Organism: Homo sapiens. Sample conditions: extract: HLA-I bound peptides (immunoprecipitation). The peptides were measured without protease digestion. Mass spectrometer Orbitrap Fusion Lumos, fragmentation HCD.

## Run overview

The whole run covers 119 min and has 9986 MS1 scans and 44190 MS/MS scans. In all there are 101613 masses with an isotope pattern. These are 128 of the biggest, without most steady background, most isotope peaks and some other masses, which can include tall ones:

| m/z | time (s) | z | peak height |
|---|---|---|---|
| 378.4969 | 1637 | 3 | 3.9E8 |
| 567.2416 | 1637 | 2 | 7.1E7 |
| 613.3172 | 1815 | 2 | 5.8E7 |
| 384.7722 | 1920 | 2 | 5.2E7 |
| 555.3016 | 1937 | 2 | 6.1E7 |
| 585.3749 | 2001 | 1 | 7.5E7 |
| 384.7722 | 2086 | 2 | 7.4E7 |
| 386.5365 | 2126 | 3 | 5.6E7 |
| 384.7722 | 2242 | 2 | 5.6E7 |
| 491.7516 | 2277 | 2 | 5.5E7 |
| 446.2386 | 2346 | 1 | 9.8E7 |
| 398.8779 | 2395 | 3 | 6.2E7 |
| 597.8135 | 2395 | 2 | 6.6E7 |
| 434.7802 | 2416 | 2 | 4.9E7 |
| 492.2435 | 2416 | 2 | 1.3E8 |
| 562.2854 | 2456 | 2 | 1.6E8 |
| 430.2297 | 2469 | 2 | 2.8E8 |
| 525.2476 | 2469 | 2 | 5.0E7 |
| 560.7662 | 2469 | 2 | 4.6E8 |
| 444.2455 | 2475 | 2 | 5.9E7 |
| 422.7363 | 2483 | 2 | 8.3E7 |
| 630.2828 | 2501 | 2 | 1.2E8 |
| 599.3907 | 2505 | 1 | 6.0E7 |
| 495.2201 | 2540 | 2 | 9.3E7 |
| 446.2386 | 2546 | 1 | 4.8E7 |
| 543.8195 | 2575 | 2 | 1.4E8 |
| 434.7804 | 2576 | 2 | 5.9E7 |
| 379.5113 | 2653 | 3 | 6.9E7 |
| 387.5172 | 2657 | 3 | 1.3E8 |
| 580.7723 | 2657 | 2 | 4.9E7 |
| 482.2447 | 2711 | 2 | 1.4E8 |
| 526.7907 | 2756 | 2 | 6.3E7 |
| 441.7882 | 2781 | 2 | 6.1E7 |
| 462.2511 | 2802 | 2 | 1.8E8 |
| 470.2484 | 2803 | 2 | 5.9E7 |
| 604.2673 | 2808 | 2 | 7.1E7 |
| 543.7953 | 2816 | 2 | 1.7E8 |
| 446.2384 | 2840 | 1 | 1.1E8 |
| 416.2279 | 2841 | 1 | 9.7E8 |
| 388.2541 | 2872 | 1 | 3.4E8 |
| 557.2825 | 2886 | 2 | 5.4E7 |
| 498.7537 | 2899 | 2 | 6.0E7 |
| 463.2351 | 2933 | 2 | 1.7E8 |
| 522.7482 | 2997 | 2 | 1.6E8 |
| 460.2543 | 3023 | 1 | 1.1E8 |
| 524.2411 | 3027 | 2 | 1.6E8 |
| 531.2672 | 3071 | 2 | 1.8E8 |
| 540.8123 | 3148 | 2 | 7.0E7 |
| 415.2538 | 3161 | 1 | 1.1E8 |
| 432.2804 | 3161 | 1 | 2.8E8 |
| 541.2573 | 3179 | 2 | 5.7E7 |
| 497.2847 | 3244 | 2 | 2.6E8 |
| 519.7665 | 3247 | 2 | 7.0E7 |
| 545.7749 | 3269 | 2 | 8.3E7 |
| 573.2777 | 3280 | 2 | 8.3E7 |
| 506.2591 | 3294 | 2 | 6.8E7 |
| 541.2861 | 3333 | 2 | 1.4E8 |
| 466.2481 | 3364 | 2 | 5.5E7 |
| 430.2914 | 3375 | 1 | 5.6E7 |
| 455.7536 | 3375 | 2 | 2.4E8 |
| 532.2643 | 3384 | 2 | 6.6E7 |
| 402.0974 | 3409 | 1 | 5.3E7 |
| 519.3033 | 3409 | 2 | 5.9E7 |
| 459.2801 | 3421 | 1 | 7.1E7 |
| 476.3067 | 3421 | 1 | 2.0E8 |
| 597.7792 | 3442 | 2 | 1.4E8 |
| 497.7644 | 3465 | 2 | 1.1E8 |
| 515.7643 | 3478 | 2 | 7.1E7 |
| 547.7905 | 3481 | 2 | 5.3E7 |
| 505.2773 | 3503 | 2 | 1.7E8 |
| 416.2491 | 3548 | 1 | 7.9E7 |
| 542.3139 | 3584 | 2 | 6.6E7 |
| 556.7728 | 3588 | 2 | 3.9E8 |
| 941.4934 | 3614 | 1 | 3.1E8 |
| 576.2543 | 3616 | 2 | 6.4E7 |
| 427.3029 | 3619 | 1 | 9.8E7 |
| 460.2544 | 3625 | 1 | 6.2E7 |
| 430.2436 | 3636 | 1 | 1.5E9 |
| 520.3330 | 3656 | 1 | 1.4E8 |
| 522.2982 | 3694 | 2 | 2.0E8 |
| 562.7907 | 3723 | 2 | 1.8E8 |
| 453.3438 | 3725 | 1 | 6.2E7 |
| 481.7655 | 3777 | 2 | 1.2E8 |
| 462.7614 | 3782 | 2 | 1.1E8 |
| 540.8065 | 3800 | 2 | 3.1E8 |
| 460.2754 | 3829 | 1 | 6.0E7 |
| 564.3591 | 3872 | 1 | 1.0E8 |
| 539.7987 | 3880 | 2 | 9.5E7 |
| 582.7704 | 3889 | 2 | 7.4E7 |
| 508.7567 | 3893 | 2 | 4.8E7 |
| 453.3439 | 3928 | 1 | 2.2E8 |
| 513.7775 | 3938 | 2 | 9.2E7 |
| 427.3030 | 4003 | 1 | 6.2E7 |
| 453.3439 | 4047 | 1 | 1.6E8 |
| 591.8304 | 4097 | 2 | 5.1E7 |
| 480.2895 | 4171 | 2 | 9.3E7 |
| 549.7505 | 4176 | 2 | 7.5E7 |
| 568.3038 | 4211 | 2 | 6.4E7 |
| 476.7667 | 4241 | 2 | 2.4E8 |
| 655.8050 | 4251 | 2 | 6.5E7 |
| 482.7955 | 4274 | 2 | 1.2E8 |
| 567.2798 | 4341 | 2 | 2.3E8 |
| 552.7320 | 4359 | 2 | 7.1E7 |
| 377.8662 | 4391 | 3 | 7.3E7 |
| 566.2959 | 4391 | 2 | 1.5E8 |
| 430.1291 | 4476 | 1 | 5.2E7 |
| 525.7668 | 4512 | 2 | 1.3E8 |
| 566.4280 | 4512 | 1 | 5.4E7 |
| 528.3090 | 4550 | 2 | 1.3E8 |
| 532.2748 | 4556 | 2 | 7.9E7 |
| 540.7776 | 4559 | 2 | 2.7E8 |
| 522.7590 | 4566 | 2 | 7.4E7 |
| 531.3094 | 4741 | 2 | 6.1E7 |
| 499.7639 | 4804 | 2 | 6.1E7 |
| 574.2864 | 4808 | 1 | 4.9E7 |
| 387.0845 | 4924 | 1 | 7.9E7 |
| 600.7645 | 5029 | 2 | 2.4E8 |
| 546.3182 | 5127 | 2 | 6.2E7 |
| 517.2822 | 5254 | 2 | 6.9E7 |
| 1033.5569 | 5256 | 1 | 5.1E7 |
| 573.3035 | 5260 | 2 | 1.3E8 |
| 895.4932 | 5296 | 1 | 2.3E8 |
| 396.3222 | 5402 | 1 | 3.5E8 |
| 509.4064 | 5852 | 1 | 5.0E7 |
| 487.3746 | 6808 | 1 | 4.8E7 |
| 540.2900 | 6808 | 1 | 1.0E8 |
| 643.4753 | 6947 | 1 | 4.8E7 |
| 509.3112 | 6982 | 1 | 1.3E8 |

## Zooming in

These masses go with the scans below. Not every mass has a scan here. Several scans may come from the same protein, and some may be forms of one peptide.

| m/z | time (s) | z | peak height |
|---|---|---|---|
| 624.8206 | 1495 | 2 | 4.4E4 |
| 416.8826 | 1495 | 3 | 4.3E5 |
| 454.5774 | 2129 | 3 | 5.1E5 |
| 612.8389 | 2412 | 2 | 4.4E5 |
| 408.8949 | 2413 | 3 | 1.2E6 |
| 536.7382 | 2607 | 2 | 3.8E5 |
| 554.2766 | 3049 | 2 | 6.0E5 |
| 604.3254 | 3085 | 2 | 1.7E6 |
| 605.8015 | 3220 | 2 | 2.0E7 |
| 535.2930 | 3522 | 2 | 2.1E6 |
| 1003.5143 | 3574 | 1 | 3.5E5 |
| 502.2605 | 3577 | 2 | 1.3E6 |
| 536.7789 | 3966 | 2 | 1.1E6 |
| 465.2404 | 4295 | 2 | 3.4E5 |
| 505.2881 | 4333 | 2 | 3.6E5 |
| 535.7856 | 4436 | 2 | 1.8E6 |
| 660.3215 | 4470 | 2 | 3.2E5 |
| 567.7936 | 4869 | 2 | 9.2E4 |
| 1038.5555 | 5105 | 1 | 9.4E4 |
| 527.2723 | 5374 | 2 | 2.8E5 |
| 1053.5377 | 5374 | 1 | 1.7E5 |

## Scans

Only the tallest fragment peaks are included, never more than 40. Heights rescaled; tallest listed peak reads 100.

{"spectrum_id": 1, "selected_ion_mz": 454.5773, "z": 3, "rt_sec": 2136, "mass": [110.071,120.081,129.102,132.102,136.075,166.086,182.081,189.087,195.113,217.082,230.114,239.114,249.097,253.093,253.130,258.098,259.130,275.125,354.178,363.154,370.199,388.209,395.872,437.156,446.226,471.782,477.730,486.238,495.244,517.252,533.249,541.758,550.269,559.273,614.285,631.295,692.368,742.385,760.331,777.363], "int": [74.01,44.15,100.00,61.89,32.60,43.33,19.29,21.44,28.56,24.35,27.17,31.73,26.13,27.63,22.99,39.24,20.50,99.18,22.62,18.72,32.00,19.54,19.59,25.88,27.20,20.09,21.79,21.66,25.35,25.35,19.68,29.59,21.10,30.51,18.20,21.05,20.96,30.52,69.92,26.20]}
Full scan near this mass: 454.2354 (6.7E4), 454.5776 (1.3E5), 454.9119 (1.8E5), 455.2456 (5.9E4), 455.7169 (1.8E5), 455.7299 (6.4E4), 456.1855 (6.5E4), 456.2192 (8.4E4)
Fragment ions: {"y1 +I": 132.102, "b2 +HH": 275.125, "b3 +L": 388.209, "b4 +E": 517.252, "b4++": 259.130, "b5 +N": 631.295, "b6 +E": 760.331, "b8++ +KT": 495.244, "b9++ +Q": 559.273, "b3-H2O": 370.199, "b8-H2O++": 486.238, "b9-H2O++": 550.269, "imm(H)": 110.071}
Proposed peptide: HHLENEKTQLI (confidence 99%)

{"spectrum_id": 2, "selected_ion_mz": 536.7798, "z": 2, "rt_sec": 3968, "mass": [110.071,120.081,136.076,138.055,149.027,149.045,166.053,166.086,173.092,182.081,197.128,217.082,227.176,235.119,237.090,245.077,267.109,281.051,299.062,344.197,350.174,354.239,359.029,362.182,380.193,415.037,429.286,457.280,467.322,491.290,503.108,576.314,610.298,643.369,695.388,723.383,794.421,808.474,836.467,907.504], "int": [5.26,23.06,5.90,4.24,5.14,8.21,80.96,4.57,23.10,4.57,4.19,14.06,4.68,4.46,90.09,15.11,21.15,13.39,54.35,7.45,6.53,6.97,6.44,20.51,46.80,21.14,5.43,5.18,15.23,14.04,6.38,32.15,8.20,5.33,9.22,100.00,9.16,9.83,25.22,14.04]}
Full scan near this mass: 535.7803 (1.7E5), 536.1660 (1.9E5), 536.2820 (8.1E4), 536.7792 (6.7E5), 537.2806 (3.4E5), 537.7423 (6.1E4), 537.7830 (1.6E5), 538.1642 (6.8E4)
Fragment ions: {"y1 +M[Oxidation]": 166.053, "y2 +A": 237.090, "y3 +I": 350.174, "b2 +HE": 267.109, "b3 +I": 380.193, "b5 +PV": 576.314, "b6 +F": 723.383, "b7 +I": 836.467, "b8 +A": 907.504, "y2-CH4SO": 173.092, "b3-H2O": 362.182, "a6": 695.388, "a7": 808.474, "PV internal": 197.128, "PVF internal": 344.197, "IPVF internal": 457.280, "imm(H)": 110.071, "imm(F)": 120.081}
Proposed peptide: HEIPVFIAM[Oxidation] (confidence 99%)

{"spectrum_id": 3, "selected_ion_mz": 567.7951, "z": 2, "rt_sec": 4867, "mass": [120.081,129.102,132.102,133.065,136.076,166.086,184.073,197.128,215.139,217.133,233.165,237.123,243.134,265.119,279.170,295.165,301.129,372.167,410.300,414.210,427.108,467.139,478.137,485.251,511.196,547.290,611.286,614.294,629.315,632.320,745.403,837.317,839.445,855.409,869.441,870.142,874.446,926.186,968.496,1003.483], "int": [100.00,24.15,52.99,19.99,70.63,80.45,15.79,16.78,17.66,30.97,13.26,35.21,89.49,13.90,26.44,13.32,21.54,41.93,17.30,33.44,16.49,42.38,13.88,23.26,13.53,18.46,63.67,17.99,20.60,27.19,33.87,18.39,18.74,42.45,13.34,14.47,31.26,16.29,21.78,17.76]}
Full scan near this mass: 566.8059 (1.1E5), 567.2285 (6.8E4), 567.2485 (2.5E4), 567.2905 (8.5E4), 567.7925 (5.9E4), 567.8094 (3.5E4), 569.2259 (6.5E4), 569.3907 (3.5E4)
Fragment ions: {"y1 +L": 132.102, "b2 +YH": 301.129, "b3 +A": 372.167, "b4 +I": 485.251, "b5 +F": 632.320, "b6 +L": 745.403, "b7 +E": 874.446, "b8 +E": 1003.483, "y2-H2O": 243.134, "imm(F)": 120.081, "imm(Y)": 136.076}
Proposed peptide: YHAIFLEEL (confidence 99%)

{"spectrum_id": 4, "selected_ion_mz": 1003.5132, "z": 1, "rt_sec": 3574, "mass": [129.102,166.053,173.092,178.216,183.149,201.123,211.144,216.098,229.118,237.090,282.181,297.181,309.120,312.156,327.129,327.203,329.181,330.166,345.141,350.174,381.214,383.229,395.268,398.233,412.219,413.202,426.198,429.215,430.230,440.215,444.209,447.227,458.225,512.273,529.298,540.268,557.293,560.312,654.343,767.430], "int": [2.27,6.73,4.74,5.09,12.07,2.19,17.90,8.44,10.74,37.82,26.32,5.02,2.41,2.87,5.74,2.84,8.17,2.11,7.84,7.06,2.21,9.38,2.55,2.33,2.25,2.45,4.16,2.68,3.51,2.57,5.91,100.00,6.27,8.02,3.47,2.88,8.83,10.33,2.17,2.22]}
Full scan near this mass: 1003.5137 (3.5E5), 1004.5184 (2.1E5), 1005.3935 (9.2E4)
Fragment ions: {"y1 +M[Oxidation]": 166.053, "y2 +A": 237.090, "y3 +L": 350.174, "y4 +P": 447.227, "y5 +L": 560.312, "b2 +VE": 229.118, "b3 +T": 330.166, "b4 +N": 444.209, "b5 +L": 557.293, "b6 +P": 654.343, "b7 +L": 767.430, "y2-CH4SO": 173.092, "y4-CH4SO": 383.229, "y4-H2O": 429.215, "b4-H2O": 426.198, "b5-NH3": 540.268, "a2": 201.123, "a5": 529.298, "LP-CO internal": 183.149, "LP internal": 211.144, "TN internal": 216.098, "PLA internal": 282.181, "ETN-H2O internal": 327.129, "TNL internal": 329.181, "ETN internal": 345.141, "LPLA internal": 395.268, "ETNL internal": 458.225}
Proposed peptide: VETNLPLAM[Oxidation] (confidence 99%)

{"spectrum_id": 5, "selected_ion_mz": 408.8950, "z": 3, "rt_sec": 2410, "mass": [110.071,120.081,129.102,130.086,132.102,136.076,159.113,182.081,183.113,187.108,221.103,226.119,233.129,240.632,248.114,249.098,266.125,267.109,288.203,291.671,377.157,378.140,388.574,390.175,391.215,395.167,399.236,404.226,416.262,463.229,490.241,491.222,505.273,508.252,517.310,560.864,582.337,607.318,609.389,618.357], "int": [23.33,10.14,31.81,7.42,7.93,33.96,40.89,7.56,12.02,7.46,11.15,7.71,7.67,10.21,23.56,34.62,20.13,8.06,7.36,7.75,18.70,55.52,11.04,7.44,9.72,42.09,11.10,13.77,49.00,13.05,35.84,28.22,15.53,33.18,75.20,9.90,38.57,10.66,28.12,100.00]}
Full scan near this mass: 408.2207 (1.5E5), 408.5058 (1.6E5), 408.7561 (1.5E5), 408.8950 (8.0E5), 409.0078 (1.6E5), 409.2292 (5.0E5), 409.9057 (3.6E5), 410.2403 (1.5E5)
Fragment ions: {"y1 +L": 132.102, "y2 +R": 288.203, "y3 +Q": 416.262, "y4 +T": 517.310, "y5 +T": 618.357, "b2 +QH": 266.125, "b3 +E": 395.167, "b4 +L": 508.252, "b5 +V": 607.318, "y3-NH3": 399.236, "b2-H2O": 248.114, "b2-NH3": 249.098, "b3-H2O": 377.157, "b3-NH3": 378.140, "b4-H2O": 490.241, "b4-NH3": 491.222, "HE internal": 267.109, "imm(H)": 110.071}
Proposed peptide: QHELVTTQRL (confidence 99%)

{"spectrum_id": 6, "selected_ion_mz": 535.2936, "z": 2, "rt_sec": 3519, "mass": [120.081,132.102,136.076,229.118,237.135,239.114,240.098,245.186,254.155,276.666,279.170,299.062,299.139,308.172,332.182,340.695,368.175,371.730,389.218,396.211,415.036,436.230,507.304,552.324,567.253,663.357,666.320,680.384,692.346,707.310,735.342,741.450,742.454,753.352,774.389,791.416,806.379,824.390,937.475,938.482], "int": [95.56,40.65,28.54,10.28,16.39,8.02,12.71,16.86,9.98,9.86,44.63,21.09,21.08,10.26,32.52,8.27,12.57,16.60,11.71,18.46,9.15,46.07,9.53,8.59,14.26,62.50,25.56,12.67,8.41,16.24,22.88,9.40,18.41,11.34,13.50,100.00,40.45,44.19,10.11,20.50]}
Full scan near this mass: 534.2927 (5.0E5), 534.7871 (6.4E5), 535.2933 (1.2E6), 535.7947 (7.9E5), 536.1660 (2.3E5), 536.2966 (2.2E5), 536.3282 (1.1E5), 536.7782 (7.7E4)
Fragment ions: {"y1 +L": 132.102, "y2 +F": 279.170, "b2 +VH": 237.135, "b3 +A": 308.172, "b4 +Q": 436.230, "b6 +VQ": 663.357, "b6++": 332.182, "b7 +Q": 791.416, "b7++": 396.211, "b8 +F": 938.482, "y3-H2O": 389.218, "b7-NH3": 774.389, "imm(F)": 120.081}
Proposed peptide: VHAQVQQFL (confidence 99%)
Further peaks fit a co-eluting peptide: THQEAVSALL/2 at m/z 534.79, with b2 239.114, y2 245.186, b5 567.253, b6 666.320, b7 753.352, b8 824.390, b9 937.475

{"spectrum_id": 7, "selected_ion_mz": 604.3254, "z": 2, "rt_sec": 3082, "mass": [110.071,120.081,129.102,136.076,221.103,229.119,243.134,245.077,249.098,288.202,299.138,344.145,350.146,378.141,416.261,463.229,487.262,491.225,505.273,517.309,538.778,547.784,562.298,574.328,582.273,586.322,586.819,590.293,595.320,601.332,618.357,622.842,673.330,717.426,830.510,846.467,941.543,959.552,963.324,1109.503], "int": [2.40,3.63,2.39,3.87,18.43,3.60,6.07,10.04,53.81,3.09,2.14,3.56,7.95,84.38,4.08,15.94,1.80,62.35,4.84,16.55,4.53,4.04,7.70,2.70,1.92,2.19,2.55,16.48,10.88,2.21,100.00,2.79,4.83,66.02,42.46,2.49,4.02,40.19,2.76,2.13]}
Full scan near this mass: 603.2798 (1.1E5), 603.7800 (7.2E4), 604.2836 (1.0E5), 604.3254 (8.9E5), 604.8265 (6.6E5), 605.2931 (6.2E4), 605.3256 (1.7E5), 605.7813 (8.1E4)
Compared with scan 5, the neutral mass is about 17.03 Da lighter. The peaks in common include scan 5's y2, y3, y4 and y5. Moved by the same mass: scan 5's b2 to 249.098, b3 to 378.141, b4 to 491.225, b5 to 590.293.
Fragment ions: {"y2 +RL": 288.202, "y3 +Q": 416.261, "y4 +T": 517.309, "y5 +T": 618.357, "y6 +V": 717.426, "y7 +L": 830.510, "y8 +E": 959.552, "b2 +[Gln->pyro-Glu]-QH": 249.098, "b3 +E": 378.141, "b4 +L": 491.225, "b5 +V": 590.293, "b9++": 538.778, "y5-NH3": 601.332, "y8-H2O": 941.543, "b6-H2O": 673.330, "a2": 221.103, "a3": 350.146, "a4": 463.229, "a5": 562.298, "parent-H2O++": 595.320, "EL internal": 243.134, "TTQR internal": 487.262, "imm(H)": 110.071}
Proposed peptide: [Gln->pyro-Glu]-QHELVTTQRL (confidence 99%)

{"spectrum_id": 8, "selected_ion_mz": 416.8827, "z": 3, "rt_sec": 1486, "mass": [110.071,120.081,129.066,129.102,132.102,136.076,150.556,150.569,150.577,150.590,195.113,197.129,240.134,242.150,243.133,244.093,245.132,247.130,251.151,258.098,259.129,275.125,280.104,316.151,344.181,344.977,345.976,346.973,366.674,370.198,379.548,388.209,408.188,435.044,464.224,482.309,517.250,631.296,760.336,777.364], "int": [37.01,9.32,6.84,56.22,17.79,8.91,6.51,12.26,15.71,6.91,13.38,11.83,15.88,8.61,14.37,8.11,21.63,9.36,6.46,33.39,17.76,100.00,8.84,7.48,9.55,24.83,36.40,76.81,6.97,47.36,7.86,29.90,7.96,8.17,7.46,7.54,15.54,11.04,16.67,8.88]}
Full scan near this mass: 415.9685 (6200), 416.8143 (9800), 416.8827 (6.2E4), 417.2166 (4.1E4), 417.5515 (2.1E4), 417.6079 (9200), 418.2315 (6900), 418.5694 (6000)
Relative to scan 1, this peptide measures about 113.08 Da lighter. The peaks in common include scan 1's b2, b3, b4, b4++, b5, b6 and y1.
Fragment ions: {"y1 +L": 132.102, "b2 +HH": 275.125, "b3 +L": 388.209, "b4 +E": 517.250, "b4++": 259.129, "b5 +N": 631.296, "b5++": 316.151, "b6 +E": 760.336, "y2-H2O": 242.150, "y2-NH3": 243.133, "y3-NH3": 344.181, "b3-H2O": 370.198, "a2": 247.130, "EN internal": 244.093, "HL internal": 251.151, "imm(H)": 110.071}
Proposed peptide: HHLENEKTQL (confidence 99%)

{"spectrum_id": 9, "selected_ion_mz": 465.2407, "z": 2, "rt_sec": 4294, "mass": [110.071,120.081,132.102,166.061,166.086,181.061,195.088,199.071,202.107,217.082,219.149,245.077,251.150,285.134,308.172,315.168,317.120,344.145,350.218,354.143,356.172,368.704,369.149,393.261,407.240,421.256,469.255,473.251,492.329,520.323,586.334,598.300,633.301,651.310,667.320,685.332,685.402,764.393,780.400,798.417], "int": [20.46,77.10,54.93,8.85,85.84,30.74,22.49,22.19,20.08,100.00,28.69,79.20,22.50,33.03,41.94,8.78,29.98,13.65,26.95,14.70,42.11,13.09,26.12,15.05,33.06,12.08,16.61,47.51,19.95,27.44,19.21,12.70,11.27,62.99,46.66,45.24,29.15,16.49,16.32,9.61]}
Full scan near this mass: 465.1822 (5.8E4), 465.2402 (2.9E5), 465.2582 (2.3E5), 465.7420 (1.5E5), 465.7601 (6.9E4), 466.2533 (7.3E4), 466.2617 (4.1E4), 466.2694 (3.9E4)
Fragment ions: {"y1 +F": 166.086, "y4 +HGI": 473.251, "y5 +I": 586.334, "y6 +V": 685.402, "b2 +DE": 245.077, "b3 +V": 344.145, "b6 +IHG": 651.310, "b7 +I": 764.393, "b6-H2O": 633.301, "a2": 217.082, "HG internal": 195.088, "IH internal": 251.150, "IHG internal": 308.172, "VIH internal": 350.218, "VIHG internal": 407.240, "IHGI internal": 421.256, "imm(H)": 110.071, "imm(F)": 120.081}
Proposed peptide: DEVIHGIF (confidence 99%)

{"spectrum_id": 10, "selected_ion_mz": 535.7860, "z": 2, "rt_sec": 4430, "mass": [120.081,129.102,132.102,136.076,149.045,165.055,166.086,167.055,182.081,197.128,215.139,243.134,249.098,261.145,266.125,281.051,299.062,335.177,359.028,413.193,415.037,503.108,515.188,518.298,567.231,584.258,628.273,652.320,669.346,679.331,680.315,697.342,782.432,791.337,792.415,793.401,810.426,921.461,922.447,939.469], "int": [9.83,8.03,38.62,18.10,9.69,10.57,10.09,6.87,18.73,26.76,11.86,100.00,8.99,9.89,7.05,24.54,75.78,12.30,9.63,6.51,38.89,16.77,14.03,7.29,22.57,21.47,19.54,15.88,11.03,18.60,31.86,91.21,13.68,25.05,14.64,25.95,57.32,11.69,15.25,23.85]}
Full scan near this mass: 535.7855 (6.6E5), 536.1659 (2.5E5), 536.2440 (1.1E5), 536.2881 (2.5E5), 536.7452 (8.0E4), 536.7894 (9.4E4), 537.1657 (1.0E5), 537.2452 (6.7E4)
Fragment ions: {"y1 +I": 132.102, "y2 +E": 261.145, "b2 +QH": 266.125, "b3 +F": 413.193, "b5 +NG": 584.258, "b6 +L": 697.342, "b7 +L": 810.426, "b8 +E": 939.469, "y2-H2O": 243.134, "b2-NH3": 249.098, "b5-NH3": 567.231, "b6-H2O": 679.331, "b6-NH3": 680.315, "b7-H2O": 792.415, "b7-NH3": 793.401, "b8-H2O": 921.461, "b8-NH3": 922.447, "a6": 669.346, "a7": 782.432, "imm(F)": 120.081}
Proposed peptide: QHFNGLLEI (confidence 99%)

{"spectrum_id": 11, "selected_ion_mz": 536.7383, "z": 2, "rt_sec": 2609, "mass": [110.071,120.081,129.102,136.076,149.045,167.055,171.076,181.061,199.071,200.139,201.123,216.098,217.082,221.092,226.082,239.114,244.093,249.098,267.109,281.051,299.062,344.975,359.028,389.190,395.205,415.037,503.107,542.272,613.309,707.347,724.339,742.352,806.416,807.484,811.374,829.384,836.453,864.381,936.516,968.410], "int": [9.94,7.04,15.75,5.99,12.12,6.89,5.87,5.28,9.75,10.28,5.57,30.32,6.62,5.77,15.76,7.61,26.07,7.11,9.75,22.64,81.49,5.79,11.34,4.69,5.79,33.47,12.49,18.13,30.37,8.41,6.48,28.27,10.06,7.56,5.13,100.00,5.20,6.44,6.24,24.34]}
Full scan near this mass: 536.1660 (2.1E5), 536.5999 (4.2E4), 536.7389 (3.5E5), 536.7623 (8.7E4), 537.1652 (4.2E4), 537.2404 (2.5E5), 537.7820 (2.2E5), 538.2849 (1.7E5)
Fragment ions: {"y3 +RGY": 395.205, "y4 +F": 542.272, "y5 +A": 613.309, "y6 +E": 742.352, "y7 +S": 829.384, "b2 +NE": 244.093, "y2-H2O": 221.092, "y6-H2O": 724.339, "y7-H2O": 811.374, "b2-H2O": 226.082, "a2": 216.098, "ES-H2O internal": 199.071, "ES internal": 217.082, "imm(F)": 120.081, "imm(Y)": 136.076}
Proposed peptide: NESEAFRGY (confidence 99%)

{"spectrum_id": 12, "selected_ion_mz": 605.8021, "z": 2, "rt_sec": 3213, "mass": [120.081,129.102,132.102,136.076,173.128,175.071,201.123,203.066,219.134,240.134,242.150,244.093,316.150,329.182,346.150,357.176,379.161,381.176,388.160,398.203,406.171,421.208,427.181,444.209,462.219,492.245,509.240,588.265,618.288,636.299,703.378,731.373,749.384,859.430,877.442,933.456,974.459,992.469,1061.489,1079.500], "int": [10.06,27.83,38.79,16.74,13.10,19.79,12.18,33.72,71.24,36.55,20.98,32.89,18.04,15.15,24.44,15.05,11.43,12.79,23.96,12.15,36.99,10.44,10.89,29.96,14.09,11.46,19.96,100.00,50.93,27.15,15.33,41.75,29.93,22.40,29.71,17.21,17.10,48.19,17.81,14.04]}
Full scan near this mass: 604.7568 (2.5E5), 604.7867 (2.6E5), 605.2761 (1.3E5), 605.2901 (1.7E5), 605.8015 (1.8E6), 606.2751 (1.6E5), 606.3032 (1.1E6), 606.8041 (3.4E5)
Fragment ions: {"y1 +L": 132.102, "y2 +S": 219.134, "y4 +QD": 462.219, "b3 +EKA": 329.182, "b6 +SGY": 636.299, "b7 +L": 749.384, "b8 +Q": 877.442, "b9 +D": 992.469, "b10 +S": 1079.500, "y2-H2O": 201.123, "y3-H2O": 316.150, "y4-H2O": 444.209, "b2-H2O": 240.134, "b4-H2O": 398.203, "b6-H2O": 618.288, "b7-H2O": 731.373, "b8-H2O": 859.430, "b9-H2O": 974.459, "b10-H2O": 1061.489, "DS-CO internal": 175.071, "DS internal": 203.066, "LQ internal": 242.150, "QD internal": 244.093, "LQD internal": 357.176, "ASGY internal": 379.161, "SGYL internal": 421.208, "imm(Y)": 136.076}
Proposed peptide: EKASGYLQDSL (confidence 99%)

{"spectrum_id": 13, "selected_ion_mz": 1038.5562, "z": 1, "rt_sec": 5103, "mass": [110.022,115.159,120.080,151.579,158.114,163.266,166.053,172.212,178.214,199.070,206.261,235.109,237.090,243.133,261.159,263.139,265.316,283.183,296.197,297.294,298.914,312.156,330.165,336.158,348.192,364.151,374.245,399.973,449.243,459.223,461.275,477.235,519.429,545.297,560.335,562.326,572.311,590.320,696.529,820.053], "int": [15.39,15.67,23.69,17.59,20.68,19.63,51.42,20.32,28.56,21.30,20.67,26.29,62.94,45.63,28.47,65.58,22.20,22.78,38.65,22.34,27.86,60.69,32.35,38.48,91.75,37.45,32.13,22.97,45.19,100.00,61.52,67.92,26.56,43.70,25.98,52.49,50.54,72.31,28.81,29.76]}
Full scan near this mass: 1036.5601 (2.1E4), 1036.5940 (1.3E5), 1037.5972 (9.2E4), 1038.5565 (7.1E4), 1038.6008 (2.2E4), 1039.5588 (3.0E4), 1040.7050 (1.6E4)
Fragment ions: {"y1 +M[Oxidation]": 166.053, "y2 +A": 237.090, "y3 +V": 336.158, "y4 +I": 449.243, "y5 +L": 562.326, "b2 +LE": 243.133, "b3 +S": 330.165, "b4 +F": 477.235, "b5 +L": 590.320, "b4-H2O": 459.223, "b5-H2O": 572.311, "SF internal": 235.109, "FL internal": 261.159, "SFL internal": 348.192, "ESF internal": 364.151, "FLI internal": 374.245, "SFLI internal": 461.275, "imm(F)": 120.080}
Proposed peptide: LESFLIVAM[Oxidation] (confidence 50%); else LESFLLVAM[Oxidation] (confidence 50%)

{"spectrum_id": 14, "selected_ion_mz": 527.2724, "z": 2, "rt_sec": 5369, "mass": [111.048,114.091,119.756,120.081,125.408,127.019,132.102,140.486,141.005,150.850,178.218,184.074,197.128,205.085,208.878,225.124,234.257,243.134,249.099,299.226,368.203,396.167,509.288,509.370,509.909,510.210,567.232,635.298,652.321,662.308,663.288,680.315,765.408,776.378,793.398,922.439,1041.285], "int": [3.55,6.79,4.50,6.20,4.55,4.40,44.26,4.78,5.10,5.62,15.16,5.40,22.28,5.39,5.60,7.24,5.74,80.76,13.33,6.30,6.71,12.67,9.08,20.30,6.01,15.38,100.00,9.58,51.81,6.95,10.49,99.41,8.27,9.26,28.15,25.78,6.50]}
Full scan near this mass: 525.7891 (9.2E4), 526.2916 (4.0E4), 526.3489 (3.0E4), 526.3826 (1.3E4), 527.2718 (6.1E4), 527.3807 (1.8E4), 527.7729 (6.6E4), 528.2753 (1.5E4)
Relative to scan 10, the neutral mass is about 17.03 Da lighter. Shared peaks include that scan's y1. Moved by the same mass: scan 10's b2 to 249.099, b3 to 396.167, b5 to 567.232, b6 to 680.315, b7 to 793.398.
Fragment ions: {"y1 +I": 132.102, "b2 +[Gln->pyro-Glu]-QH": 249.099, "b3 +F": 396.167, "b4 +N": 510.210, "b5 +G": 567.232, "b6 +L": 680.315, "b7 +L": 793.398, "b8 +E": 922.439, "y1-H2O": 114.091, "y2-H2O": 243.134, "b6-H2O": 662.308, "b6-NH3": 663.288, "b7-NH3": 776.378, "a6": 652.321, "a7": 765.408, "imm(F)": 120.081}
Proposed peptide: [Gln->pyro-Glu]-QHFNGLLEI (confidence 99%)

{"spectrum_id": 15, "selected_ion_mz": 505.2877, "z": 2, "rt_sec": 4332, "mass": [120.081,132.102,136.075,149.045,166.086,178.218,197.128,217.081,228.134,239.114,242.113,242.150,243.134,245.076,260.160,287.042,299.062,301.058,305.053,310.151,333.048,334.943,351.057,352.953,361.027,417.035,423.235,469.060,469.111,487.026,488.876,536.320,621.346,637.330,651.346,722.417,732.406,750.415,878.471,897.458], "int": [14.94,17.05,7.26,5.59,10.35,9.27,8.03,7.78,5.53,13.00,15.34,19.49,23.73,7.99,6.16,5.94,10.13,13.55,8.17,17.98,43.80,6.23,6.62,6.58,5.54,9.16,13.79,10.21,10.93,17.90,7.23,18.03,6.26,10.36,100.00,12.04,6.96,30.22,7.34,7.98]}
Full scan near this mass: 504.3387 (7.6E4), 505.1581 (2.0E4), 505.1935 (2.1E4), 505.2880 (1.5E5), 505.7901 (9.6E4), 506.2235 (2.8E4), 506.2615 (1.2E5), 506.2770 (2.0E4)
Fragment ions: {"y1 +L": 132.102, "y2 +Q": 260.160, "b2 +TH": 239.114, "b3 +A": 310.151, "b4 +L": 423.235, "b5 +L": 536.320, "b6 +D": 651.346, "b7 +V": 750.415, "b8 +Q": 878.471, "y2-H2O": 242.150, "y2-NH3": 243.134, "b7-H2O": 732.406, "a7": 722.417, "VQ internal": 228.134}
Proposed peptide: THALLDVQL (confidence 99%)

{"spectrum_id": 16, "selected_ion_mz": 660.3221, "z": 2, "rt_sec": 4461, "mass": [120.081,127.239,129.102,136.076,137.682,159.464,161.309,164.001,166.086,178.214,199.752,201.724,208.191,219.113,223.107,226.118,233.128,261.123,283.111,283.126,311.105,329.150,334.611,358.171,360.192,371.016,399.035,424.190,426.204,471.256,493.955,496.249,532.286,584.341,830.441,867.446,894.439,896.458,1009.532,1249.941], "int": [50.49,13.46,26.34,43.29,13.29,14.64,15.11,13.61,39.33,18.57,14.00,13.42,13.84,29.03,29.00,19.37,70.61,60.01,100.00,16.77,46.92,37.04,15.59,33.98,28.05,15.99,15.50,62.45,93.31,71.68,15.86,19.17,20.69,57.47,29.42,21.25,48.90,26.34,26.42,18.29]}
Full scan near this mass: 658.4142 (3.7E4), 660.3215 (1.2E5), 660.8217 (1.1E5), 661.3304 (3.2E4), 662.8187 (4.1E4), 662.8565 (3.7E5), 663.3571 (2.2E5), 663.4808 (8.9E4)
Fragment ions: {"y1 +F": 166.086, "y2 +Y": 329.150, "y3 +P": 426.204, "y7": 896.458, "y8 +I": 1009.532, "b2 +M[Oxidation]Y": 311.105, "b3 +I": 424.190, "b7": 894.439, "b8++ +P": 496.249, "b3-CH4SO": 360.192, "b7-CH4SO": 830.441, "a2": 283.111, "PY-CO internal": 233.128, "PY internal": 261.123, "NDK internal": 358.171, "INDK internal": 471.256, "imm(F)": 120.081, "imm(Y)": 136.076}
Proposed peptide: M[Oxidation]YINDKLPYF (confidence 99%)

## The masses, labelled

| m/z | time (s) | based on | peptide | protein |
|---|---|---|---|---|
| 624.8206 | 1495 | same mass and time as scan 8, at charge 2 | HHLENEKTQL | MAFB |
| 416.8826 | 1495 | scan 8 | HHLENEKTQL | MAFB |
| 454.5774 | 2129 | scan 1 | HHLENEKTQLI | MAFB |
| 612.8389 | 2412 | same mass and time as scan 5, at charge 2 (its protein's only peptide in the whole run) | QHELVTTQRL | HAUS8 (rests on one peptide) |
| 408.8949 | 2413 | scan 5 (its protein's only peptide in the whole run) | QHELVTTQRL | HAUS8 (rests on one peptide) |
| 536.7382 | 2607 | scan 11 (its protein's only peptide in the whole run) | NESEAFRGY | VIL1 (rests on one peptide) |
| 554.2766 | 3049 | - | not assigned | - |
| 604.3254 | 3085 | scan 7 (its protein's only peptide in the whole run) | [Gln->pyro-Glu]-QHELVTTQRL | HAUS8 (rests on one peptide) |
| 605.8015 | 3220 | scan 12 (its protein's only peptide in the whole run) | EKASGYLQDSL | SREBF1 (rests on one peptide) |
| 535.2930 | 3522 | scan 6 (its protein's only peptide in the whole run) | VHAQVQQFL | WASHC5 (rests on one peptide) |
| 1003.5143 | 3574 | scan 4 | VETNLPLAM[Oxidation] | TNPO3 |
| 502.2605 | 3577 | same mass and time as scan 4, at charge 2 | VETNLPLAM[Oxidation] | TNPO3 |
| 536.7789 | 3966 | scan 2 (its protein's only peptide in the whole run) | HEIPVFIAM[Oxidation] | CLCN7 (rests on one peptide) |
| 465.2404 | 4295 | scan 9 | DEVIHGIF | TNPO3 |
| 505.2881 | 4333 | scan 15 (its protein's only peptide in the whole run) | THALLDVQL | CARD14 (rests on one peptide) |
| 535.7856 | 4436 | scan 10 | QHFNGLLEI | TNPO3 |
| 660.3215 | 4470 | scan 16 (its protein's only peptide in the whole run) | M[Oxidation]YINDKLPYF | USP28 (rests on one peptide) |
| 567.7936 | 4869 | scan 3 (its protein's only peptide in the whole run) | YHAIFLEEL | TFCP2L1 (rests on one peptide) |
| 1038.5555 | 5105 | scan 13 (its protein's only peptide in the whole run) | LESFLIVAM[Oxidation] (I or L uncertain) | SLC12A7 (or a close relative) (rests on one peptide) |
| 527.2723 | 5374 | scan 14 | [Gln->pyro-Glu]-QHFNGLLEI | TNPO3 |
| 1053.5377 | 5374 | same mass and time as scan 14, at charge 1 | [Gln->pyro-Glu]-QHFNGLLEI | TNPO3 |

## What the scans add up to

- Scans 1 and 8: 2 peptides of Transcription factor MafB (MAFB, Q9Y5Q3). These scans cover residues 264-274 of its 323 residues.
- Scans 4, 9, 10 and 14: 3 peptides of Transportin-3 (TNPO3, Q9Y5L0). These scans cover residues 259-267, 358-365 and 536-544 of its 923 residues.